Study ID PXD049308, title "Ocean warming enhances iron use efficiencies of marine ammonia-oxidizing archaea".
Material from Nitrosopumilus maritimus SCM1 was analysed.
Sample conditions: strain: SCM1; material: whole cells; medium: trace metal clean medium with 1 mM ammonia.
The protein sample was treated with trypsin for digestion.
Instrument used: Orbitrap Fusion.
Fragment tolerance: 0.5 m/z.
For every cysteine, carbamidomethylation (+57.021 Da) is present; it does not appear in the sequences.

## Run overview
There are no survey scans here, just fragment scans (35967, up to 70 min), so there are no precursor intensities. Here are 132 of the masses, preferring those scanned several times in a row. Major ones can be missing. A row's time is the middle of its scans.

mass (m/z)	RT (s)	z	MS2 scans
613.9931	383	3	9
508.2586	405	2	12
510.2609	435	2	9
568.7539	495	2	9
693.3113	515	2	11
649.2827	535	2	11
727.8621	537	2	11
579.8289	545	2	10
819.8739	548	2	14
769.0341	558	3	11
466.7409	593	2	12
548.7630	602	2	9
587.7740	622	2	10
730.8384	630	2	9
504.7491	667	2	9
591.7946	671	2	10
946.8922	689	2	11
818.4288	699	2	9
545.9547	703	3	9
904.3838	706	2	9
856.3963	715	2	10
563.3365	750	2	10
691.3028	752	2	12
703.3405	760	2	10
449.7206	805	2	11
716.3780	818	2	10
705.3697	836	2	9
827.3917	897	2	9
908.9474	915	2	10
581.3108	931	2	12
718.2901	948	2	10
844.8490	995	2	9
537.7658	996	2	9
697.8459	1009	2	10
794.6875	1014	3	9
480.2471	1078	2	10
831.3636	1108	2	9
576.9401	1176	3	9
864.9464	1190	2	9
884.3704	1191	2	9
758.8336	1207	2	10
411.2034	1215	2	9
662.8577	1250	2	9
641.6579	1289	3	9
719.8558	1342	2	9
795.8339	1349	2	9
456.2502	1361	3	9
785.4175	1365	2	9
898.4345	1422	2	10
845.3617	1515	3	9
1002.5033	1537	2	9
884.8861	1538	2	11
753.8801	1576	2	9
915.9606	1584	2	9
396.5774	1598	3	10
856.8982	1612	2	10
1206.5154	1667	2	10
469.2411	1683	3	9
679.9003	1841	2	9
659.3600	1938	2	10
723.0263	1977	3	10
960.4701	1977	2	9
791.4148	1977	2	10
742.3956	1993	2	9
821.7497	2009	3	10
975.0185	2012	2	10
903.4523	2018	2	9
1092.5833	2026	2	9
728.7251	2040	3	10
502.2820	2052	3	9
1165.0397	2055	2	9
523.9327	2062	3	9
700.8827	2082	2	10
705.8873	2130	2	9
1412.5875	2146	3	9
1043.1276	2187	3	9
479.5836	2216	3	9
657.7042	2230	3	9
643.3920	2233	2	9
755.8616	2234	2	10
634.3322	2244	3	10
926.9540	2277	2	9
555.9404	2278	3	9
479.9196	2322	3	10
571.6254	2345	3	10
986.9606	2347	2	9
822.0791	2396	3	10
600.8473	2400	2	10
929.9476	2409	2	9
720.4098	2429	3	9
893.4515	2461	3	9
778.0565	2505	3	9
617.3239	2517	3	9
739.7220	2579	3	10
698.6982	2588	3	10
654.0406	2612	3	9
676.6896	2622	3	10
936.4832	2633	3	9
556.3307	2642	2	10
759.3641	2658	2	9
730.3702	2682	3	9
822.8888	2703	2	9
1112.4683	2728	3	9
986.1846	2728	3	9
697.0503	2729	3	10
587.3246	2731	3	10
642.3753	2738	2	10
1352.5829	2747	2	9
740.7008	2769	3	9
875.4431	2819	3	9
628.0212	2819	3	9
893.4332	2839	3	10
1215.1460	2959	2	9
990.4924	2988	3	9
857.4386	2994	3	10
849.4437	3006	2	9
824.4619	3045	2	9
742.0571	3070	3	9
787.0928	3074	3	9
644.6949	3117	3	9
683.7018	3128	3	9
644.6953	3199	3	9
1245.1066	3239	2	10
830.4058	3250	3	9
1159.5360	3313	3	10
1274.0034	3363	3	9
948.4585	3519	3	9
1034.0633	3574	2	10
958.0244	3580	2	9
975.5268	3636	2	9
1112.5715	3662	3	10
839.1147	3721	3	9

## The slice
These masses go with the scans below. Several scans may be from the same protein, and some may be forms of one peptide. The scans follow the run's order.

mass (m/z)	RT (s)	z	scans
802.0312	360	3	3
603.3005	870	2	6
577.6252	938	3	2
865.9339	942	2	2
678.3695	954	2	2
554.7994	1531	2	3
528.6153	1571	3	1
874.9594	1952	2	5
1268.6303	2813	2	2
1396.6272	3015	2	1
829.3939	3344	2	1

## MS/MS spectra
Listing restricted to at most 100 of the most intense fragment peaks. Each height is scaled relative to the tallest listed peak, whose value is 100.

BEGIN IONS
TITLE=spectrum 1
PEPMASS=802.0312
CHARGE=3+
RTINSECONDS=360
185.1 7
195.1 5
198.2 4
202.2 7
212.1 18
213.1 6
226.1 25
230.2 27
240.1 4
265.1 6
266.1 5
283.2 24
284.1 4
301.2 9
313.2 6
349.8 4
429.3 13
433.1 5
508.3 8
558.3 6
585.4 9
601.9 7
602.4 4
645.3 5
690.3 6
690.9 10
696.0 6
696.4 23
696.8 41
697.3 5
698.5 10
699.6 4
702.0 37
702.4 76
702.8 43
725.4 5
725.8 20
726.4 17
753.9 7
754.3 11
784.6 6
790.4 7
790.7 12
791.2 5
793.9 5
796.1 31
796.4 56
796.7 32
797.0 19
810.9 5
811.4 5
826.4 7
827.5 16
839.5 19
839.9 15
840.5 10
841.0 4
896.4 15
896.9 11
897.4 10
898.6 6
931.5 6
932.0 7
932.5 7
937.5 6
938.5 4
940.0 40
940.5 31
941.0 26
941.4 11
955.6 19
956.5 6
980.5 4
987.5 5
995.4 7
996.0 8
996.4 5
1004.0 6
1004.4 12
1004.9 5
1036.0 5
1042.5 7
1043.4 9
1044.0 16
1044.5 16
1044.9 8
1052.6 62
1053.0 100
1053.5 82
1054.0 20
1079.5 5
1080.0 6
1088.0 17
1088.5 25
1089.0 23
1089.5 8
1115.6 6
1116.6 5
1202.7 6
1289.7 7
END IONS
Proposed sequence: QTAPQSNGNGCSSCGAELRPNAK
Match confidence: 99%
Matched peaks: 202.2 is a2+ | 212.1 is b2-H2O+ | 230.2 is b2+ | 283.2 is b3-H2O+ | 301.2 is b3+ | 429.3 is y4+ | 508.3 is b5-H2O+ | 585.4 is y5+ | 698.5 is y6+ | 699.6 is y6+ isotope | 702.4 is y20+++ | 796.4 is parent-H2O+++ | 810.9 is y15++ | 827.5 is y7+ | 839.5 is y16++ | 896.4 is y17++ | 940.0 is y18++ | 955.6 is y9+ or b10+ | 1004.0 is y19++ | 1052.6 is y20++ | 1088.0 is y21++

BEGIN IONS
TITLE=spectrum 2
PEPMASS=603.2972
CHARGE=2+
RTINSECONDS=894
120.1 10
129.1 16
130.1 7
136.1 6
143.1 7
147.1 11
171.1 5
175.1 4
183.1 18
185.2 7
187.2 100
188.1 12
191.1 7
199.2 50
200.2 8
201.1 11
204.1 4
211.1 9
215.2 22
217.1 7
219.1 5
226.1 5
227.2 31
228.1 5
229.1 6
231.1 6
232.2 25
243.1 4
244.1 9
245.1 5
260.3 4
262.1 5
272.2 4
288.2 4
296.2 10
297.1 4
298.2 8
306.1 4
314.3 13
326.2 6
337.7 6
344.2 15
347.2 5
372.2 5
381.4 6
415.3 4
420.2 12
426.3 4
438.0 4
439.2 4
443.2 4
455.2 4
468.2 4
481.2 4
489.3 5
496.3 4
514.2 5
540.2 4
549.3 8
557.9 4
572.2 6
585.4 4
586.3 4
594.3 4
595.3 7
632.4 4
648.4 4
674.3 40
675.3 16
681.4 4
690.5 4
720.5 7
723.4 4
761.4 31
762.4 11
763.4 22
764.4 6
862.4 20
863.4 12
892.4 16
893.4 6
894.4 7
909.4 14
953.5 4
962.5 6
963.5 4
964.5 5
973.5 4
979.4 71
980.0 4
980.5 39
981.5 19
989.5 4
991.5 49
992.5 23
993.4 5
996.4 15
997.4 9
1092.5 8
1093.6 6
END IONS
Proposed sequence: TIEVDVESEGK
Match confidence: 99%
Matched peaks: 129.1 is y1-H2O+ | 147.1 is y1+ | 187.2 is a2+ | 204.1 is y2+ | 215.2 is b2+ | 326.2 is b3-H2O+ | 344.2 is b3+ | 415.3 is a4+ | 420.2 is y4+ | 443.2 is b4+ | 540.2 is b5-H2O+ | 549.3 is y5+ | 648.4 is y6+ | 763.4 is y7+ | 764.4 is y7+ isotope | 862.4 is y8+ | 863.4 is y8+ isotope | 973.5 is y9-H2O+ | 991.5 is y9+ | 992.5 is y9+ isotope

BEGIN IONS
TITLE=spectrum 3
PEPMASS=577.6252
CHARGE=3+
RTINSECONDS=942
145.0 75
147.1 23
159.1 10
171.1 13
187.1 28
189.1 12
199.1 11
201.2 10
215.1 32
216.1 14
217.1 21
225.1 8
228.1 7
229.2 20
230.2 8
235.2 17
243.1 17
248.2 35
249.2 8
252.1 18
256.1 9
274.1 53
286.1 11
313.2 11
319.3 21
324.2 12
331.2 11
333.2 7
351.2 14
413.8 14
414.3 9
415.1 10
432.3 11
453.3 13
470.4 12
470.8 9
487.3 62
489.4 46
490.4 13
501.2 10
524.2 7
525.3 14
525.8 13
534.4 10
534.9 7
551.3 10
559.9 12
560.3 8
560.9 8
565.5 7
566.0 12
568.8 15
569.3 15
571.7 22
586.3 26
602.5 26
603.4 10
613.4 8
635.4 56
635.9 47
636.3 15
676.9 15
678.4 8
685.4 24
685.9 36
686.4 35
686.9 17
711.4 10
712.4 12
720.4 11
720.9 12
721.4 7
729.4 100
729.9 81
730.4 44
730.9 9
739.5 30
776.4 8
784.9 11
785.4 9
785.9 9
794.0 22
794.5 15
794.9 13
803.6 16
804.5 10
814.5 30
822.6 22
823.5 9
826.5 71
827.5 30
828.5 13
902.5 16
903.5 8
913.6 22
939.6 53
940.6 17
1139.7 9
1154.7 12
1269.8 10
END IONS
Proposed sequence: SGESTDSQISHIGLATK
Match confidence: 99%
Matched peaks: 145.0 is b2+ | 147.1 is y1+ | 248.2 is y2+ | 274.1 is b3+ | 319.3 is y3+ | 333.2 is a4+ | 413.8 is y8++ | 432.3 is y4+ | 453.3 is b9++ | 470.4 is y9++ | 489.4 is y5+ | 490.4 is y5+ isotope | 534.4 is y10++ | 565.5 is b11++ | 571.7 is parent-H2O+++ | 602.5 is y6+ | 603.4 is y6+ isotope | 635.4 is y12++ | 685.9 is y13++ | 729.4 is y14++ | 739.5 is y7+ | 794.0 is y15++ | 822.6 is y16++ | 826.5 is y8+ | 827.5 is y8+ isotope | 939.6 is y9+ | 940.6 is y9+ isotope | 1154.7 is y11+ | 1269.8 is y12+

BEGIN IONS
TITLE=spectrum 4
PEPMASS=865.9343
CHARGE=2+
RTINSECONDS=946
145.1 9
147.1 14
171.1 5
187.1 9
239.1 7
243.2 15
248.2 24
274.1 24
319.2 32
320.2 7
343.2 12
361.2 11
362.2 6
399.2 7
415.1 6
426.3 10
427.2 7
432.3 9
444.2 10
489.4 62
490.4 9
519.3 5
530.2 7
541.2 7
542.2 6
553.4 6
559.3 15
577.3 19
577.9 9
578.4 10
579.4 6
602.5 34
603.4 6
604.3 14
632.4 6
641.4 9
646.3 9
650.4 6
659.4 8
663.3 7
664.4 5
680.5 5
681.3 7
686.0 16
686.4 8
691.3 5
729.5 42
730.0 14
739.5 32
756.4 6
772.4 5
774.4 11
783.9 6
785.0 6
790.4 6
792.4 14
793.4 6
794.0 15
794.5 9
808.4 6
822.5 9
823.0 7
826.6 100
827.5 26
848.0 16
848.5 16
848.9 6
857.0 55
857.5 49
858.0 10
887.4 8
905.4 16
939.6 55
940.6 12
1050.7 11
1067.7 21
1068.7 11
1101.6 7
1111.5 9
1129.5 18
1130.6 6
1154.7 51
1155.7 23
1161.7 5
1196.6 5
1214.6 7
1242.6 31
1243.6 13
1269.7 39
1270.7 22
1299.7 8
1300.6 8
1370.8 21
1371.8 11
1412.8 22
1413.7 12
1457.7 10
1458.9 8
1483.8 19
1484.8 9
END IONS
Same neutral mass as scan 3, at another charge and at about the same time. The peaks in common include scan 3's y8+, y9+, y11+, y12+, y13++, y14++, y15++ and y16++.
Proposed sequence: SGESTDSQISHIGLATK
Match confidence: 99%
Matched peaks: 145.1 is b2+ | 147.1 is y1+ | 248.2 is y2+ | 274.1 is b3+ | 319.2 is y3+ | 343.2 is b4-H2O+ | 361.2 is b4+ | 432.3 is y4+ | 444.2 is b5-H2O+ | 489.4 is y5+ | 490.4 is y5+ isotope | 559.3 is b6-H2O+ | 577.3 is b6+ | 577.9 is y11++ | 602.5 is y6+ | 603.4 is y6+ isotope | 646.3 is b7-H2O+ | 650.4 is b13++ | 686.0 is y13++ | 729.5 is y14++ | 739.5 is y7+ | 774.4 is b8-H2O+ | 792.4 is b8+ | 793.4 is b8+ isotope | 794.0 is y15++ | 808.4 is y8-H2O+ | 822.5 is y16++ | 826.6 is y8+ | 827.5 is y8+ isotope | 857.0 is parent-H2O++ | 887.4 is b9-H2O+ | 905.4 is b9+ | 939.6 is y9+ | 940.6 is y9+ isotope | 1050.7 is y10-NH3+ | 1067.7 is y10+ | 1068.7 is y10+ isotope | 1101.6 is a11+ | 1111.5 is b11-H2O+ | 1129.5 is b11+ | 1130.6 is b11+ isotope | 1154.7 is y11+ | 1155.7 is y11+ isotope | 1214.6 is a12+ | 1242.6 is b12+ | 1243.6 is b12+ isotope | 1269.7 is y12+ | 1270.7 is y12+ isotope | 1299.7 is b13+ | 1300.6 is b13+ isotope | 1370.8 is y13+ | 1371.8 is y13+ isotope | 1412.8 is b14+ | 1413.7 is b14+ isotope | 1457.7 is y14+ | 1458.9 is y14+ isotope | 1483.8 is b15+ | 1484.8 is b15+ isotope

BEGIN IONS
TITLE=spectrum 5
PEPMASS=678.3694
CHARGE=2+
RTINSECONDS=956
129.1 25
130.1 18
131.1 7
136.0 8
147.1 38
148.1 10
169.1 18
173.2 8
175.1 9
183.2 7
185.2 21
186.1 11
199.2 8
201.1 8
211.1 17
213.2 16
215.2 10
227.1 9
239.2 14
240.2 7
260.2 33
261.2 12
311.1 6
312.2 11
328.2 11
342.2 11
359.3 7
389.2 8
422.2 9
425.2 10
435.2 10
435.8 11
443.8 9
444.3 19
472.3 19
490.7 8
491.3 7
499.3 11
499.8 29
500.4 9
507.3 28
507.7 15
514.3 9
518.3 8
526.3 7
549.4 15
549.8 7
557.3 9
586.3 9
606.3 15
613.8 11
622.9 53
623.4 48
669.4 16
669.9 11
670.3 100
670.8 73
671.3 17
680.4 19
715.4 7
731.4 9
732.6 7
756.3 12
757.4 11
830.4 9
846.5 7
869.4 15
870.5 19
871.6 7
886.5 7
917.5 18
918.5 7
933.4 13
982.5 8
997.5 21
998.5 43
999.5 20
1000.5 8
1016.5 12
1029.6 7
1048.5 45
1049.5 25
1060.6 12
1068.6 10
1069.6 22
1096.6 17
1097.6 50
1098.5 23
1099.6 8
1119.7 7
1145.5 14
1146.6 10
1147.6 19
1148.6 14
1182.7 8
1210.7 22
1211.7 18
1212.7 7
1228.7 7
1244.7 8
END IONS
Proposed sequence: NGRPEDSLQVLK
Match confidence: 99%
Matched peaks: 129.1 is y1-H2O+ | 147.1 is y1+ | 260.2 is y2+ | 311.1 is b3-NH3+ | 328.2 is b3+ | 342.2 is y3-NH3+ | 359.3 is y3+ | 425.2 is b4+ | 526.3 is a5+ | 756.3 is b7+ | 869.4 is b8+ | 997.5 is b9+ | 1096.6 is b10+

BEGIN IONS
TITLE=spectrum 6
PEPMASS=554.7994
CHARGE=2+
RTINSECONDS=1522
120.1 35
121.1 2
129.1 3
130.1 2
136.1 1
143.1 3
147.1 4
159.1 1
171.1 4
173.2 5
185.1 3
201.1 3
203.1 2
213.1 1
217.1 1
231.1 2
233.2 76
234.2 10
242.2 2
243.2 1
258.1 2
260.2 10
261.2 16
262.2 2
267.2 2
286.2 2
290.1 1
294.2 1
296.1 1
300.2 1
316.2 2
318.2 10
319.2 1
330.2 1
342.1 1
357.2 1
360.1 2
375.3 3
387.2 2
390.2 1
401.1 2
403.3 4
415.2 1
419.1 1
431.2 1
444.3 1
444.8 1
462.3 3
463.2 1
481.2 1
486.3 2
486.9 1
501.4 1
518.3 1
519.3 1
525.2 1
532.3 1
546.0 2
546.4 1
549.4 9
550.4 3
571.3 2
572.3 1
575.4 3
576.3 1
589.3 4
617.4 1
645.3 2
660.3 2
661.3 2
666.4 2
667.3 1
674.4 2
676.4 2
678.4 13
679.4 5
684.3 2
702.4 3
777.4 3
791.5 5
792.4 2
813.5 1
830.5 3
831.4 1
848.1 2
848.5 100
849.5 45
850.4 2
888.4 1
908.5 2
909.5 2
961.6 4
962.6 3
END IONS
Proposed sequence: FIGLESSDLK
Match confidence: 99%
Matched peaks: 129.1 is y1-H2O+ | 147.1 is y1+ | 233.2 is a2+ | 260.2 is y2+ | 261.2 is b2+ | 318.2 is b3+ | 375.3 is y3+ | 403.3 is a4+ | 462.3 is y4+ | 546.0 is parent-H2O++ | 549.4 is y5+ | 550.4 is y5+ isotope | 660.3 is y6-H2O+ | 678.4 is y6+ | 679.4 is y6+ isotope | 791.5 is y7+ | 792.4 is y7+ isotope | 830.5 is y8-H2O+ | 848.5 is y8+ | 961.6 is y9+

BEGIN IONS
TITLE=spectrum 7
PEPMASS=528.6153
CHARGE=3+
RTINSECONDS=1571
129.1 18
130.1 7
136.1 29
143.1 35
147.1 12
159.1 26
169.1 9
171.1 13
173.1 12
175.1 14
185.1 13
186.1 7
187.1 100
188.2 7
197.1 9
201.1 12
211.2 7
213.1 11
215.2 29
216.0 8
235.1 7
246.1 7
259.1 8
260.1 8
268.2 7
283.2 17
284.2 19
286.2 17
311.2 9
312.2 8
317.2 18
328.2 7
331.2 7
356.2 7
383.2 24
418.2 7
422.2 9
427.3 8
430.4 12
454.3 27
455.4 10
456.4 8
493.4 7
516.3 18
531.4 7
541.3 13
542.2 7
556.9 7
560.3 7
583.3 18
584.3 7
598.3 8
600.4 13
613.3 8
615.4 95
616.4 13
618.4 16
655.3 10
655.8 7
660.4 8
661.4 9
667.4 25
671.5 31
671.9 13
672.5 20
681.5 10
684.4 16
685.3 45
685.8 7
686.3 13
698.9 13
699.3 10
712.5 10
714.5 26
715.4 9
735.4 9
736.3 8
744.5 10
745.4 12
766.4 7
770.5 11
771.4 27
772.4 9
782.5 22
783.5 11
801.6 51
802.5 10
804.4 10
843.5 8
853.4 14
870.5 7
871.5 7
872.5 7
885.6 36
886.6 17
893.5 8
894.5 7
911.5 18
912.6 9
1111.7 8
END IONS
Proposed sequence: TIEESIETNLAVHK
Match confidence: 99%
Matched peaks: 147.1 is y1+ | 187.1 is a2+ | 197.1 is b2-H2O+ | 215.2 is b2+ | 284.2 is y2+ | 383.2 is y3+ | 454.3 is y4+ | 455.4 is y4+ isotope | 560.3 is b5+ | 655.3 is b6-H2O+ | 681.5 is y6+ | 685.3 is y12++ | 782.5 is y7+ | 783.5 is y7+ isotope | 911.5 is y8+ | 912.6 is y8+ isotope | 1111.7 is y10+

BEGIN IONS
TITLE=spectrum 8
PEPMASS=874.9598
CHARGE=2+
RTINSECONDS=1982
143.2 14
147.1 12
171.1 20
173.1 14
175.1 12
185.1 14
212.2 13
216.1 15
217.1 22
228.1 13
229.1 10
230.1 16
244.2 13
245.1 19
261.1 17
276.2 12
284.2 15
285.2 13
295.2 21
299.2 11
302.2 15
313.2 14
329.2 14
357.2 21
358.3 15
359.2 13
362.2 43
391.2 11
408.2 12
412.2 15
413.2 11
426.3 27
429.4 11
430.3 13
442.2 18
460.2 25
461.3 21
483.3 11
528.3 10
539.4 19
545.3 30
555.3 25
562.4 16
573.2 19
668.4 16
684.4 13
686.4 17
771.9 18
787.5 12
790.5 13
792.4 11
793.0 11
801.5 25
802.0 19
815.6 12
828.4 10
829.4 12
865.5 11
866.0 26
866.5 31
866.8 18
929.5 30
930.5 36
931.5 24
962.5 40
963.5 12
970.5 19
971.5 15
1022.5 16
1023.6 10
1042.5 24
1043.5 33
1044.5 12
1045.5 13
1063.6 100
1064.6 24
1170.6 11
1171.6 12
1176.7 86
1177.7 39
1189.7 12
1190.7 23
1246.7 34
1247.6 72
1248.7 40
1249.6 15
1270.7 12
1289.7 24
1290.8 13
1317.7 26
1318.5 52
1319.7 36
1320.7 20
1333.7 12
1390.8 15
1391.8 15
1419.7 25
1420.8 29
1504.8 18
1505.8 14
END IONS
Proposed sequence: FPNTLITGDDLTVTNK
Match confidence: 99%
Matched peaks: 147.1 is y1+ | 217.1 is a2+ | 245.1 is b2+ | 261.1 is y2+ | 362.2 is y3+ | 442.2 is b4-H2O+ | 460.2 is b4+ | 545.3 is a5+ or y5-NH3+ | 555.3 is b5-H2O+ | 562.4 is y5+ | 573.2 is b5+ | 668.4 is b6-H2O+ | 686.4 is b6+ | 787.5 is b7+ | 790.5 is y7+ | 801.5 is y15++ | 866.0 is parent-H2O++ | 962.5 is y9+ | 963.5 is y9+ isotope | 1045.5 is y10-H2O+ | 1063.6 is y10+ | 1064.6 is y10+ isotope | 1170.6 is b11-NH3+ | 1176.7 is y11+ | 1177.7 is y11+ isotope | 1270.7 is b12-H2O+ | 1289.7 is y12+ | 1290.8 is y12+ isotope | 1390.8 is y13+ | 1391.8 is y13+ isotope | 1504.8 is y14+ | 1505.8 is y14+ isotope

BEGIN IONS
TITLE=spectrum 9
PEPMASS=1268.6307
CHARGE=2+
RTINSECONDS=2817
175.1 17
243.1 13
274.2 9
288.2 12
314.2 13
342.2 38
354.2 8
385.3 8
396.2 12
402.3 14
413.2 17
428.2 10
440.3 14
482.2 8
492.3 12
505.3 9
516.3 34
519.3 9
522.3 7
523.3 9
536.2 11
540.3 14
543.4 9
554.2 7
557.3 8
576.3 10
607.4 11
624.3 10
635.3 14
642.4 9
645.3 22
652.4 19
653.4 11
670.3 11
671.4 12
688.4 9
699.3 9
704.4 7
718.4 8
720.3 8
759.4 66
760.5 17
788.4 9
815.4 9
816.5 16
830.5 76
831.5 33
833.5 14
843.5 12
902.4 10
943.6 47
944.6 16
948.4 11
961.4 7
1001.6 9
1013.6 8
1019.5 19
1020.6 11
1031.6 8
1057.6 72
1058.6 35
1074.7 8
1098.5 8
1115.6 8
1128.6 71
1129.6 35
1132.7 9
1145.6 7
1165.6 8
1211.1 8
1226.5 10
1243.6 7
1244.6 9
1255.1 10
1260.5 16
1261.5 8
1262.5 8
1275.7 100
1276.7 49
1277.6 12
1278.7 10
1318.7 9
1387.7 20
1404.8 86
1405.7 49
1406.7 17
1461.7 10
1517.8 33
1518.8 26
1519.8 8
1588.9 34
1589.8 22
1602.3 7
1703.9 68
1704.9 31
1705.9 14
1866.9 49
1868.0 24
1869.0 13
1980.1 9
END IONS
Proposed sequence: VNQAGSLYDALEFANLANENNIR
Match confidence: 99%
Matched peaks: 175.1 is y1+ | 288.2 is y2+ | 314.2 is a3+ | 342.2 is b3+ | 396.2 is b4-NH3+ | 402.3 is y3+ | 413.2 is b4+ | 516.3 is y4+ | 540.3 is b6-NH3+ | 557.3 is b6+ | 642.4 is a7+ | 645.3 is y5+ | 652.4 is b7-H2O+ | 670.3 is b7+ | 759.4 is y6+ | 760.5 is y6+ isotope | 815.4 is b8-H2O+ | 816.5 is b8-NH3+ | 830.5 is y7+ | 831.5 is y7+ isotope | 833.5 is b8+ | 943.6 is y8+ | 944.6 is y8+ isotope | 948.4 is b9+ | 1001.6 is b10-H2O+ | 1019.5 is b10+ | 1020.6 is b10+ isotope | 1057.6 is y9+ | 1058.6 is y9+ isotope | 1098.5 is y20++ | 1115.6 is b11-NH3+ | 1128.6 is y10+ | 1129.6 is y10+ isotope | 1132.7 is b11+ | 1243.6 is b12-H2O+ | 1244.6 is b12-NH3+ | 1275.7 is y11+ | 1276.7 is y11+ isotope | 1387.7 is y12-NH3+ | 1404.8 is y12+ | 1405.7 is y12+ isotope | 1461.7 is b14-H2O+ | 1517.8 is y13+ | 1518.8 is y13+ isotope | 1588.9 is y14+ | 1589.8 is y14+ isotope | 1703.9 is y15+ | 1704.9 is y15+ isotope | 1866.9 is y16+ | 1868.0 is y16+ isotope | 1980.1 is y17+

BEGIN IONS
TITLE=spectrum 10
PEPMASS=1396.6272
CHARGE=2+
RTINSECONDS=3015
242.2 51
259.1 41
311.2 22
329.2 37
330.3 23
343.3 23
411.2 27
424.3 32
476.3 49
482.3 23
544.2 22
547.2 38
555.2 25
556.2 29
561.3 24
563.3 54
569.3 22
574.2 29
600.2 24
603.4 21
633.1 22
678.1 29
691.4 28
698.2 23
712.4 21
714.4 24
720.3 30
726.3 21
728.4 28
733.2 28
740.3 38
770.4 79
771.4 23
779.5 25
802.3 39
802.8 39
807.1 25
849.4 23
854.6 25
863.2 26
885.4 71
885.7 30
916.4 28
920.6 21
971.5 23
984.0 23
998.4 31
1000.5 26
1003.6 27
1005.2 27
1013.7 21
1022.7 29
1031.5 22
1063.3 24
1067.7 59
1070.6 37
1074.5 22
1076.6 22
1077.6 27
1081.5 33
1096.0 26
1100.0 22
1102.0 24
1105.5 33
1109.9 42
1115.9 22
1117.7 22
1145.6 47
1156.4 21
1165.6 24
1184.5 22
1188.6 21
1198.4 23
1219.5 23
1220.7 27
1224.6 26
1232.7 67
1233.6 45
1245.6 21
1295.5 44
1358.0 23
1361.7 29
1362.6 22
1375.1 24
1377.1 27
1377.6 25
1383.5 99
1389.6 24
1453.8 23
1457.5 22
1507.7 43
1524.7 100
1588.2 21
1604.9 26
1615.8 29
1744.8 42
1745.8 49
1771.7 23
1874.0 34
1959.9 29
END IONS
Proposed sequence: LQSLFDESQGYYESFLDTNNMYK
Match confidence: 99%
Matched peaks: 242.2 is b2+ | 311.2 is b3-H2O+ | 329.2 is b3+ | 424.3 is b4-H2O+ | 555.2 is y4+ | 561.3 is a5+ | 770.4 is y6+ | 771.4 is y6+ isotope | 885.4 is y7+ | 920.6 is b8+ | 998.4 is y8+ | 1031.5 is b9-NH3+ | 1077.6 is a10+ | 1105.5 is b10+ | 1145.6 is y9+ | 1232.7 is y10+ | 1233.6 is y10+ isotope | 1361.7 is y11+ | 1362.6 is y11+ isotope | 1507.7 is y12-NH3+ | 1524.7 is y12+ | 1744.8 is y14+ | 1745.8 is y14+ isotope | 1959.9 is y16+

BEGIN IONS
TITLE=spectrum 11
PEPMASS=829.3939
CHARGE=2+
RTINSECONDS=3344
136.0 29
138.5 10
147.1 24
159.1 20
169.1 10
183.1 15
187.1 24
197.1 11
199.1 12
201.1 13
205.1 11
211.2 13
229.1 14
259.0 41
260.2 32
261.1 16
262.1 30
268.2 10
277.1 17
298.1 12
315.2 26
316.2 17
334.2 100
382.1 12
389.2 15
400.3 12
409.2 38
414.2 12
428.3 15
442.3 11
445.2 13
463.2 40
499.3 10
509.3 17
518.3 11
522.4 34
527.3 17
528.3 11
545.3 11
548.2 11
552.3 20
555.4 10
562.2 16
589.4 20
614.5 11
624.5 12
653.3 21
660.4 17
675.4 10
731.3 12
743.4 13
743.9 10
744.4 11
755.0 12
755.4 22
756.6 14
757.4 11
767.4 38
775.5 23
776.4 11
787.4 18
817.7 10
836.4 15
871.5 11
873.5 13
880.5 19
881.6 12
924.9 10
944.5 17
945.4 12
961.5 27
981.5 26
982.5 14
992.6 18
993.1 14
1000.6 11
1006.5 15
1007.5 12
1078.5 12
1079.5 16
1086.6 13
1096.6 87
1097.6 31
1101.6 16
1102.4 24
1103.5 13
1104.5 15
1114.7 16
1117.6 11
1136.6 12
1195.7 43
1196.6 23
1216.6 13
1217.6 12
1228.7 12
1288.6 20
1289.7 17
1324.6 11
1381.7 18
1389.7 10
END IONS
Proposed sequence: [Acetyl]-SFGEVDTLNMLFDK
Match confidence: 99%
Matched peaks: 147.1 is y1+ | 259.0 is b2-H2O+ | 262.1 is y2+ | 277.1 is b2+ | 334.2 is b3+ | 409.2 is y3+ | 445.2 is b4-H2O+ | 463.2 is b4+ | 522.4 is y4+ | 562.2 is b5+ | 653.3 is y5+ | 767.4 is y6+ | 873.5 is b8-H2O+ | 880.5 is y7+ | 881.6 is y7+ isotope | 981.5 is y8+ | 982.5 is y8+ isotope | 1078.5 is y9-H2O+ | 1079.5 is y9-NH3+ | 1096.6 is y9+ | 1097.6 is y9+ isotope | 1136.6 is b10+ | 1195.7 is y10+ | 1196.6 is y10+ isotope | 1324.6 is y11+ | 1381.7 is y12+

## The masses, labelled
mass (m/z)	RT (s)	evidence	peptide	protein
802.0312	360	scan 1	QTAPQSNGNGCSSCGAELRPNAK	Zinc-ribbon domain-containing protein (A9A2Y0)
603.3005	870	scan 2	TIEVDVESEGK	eno
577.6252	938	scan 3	SGESTDSQISHIGLATK	eno
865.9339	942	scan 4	SGESTDSQISHIGLATK	eno
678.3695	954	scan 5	NGRPEDSLQVLK	eno
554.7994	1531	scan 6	FIGLESSDLK	eno
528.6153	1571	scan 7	TIEESIETNLAVHK	eno
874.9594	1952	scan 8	FPNTLITGDDLTVTNK	eno
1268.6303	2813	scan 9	VNQAGSLYDALEFANLANENNIR	eno
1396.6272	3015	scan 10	LQSLFDESQGYYESFLDTNNMYK	Zinc-ribbon domain-containing protein (A9A2Y0)
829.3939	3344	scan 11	[Acetyl]-SFGEVDTLNMLFDK	Zinc-ribbon domain-containing protein (A9A2Y0)

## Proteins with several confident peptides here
- Scans 1, 10 and 11: 3 peptides of Zinc-ribbon domain-containing protein (Nmar_0212, A9A2Y0). These scans cover residues 2-38 and 148-170 of its 179 residues.
- Scans 2, 3, 4, 5, 6, 7, 8 and 9: 7 peptides of Enolase (eno, A9A429). These scans cover residues 20-30, 53-64, 70-79, 166-179, 298-313, 332-354 and 361-377 of its 412 residues.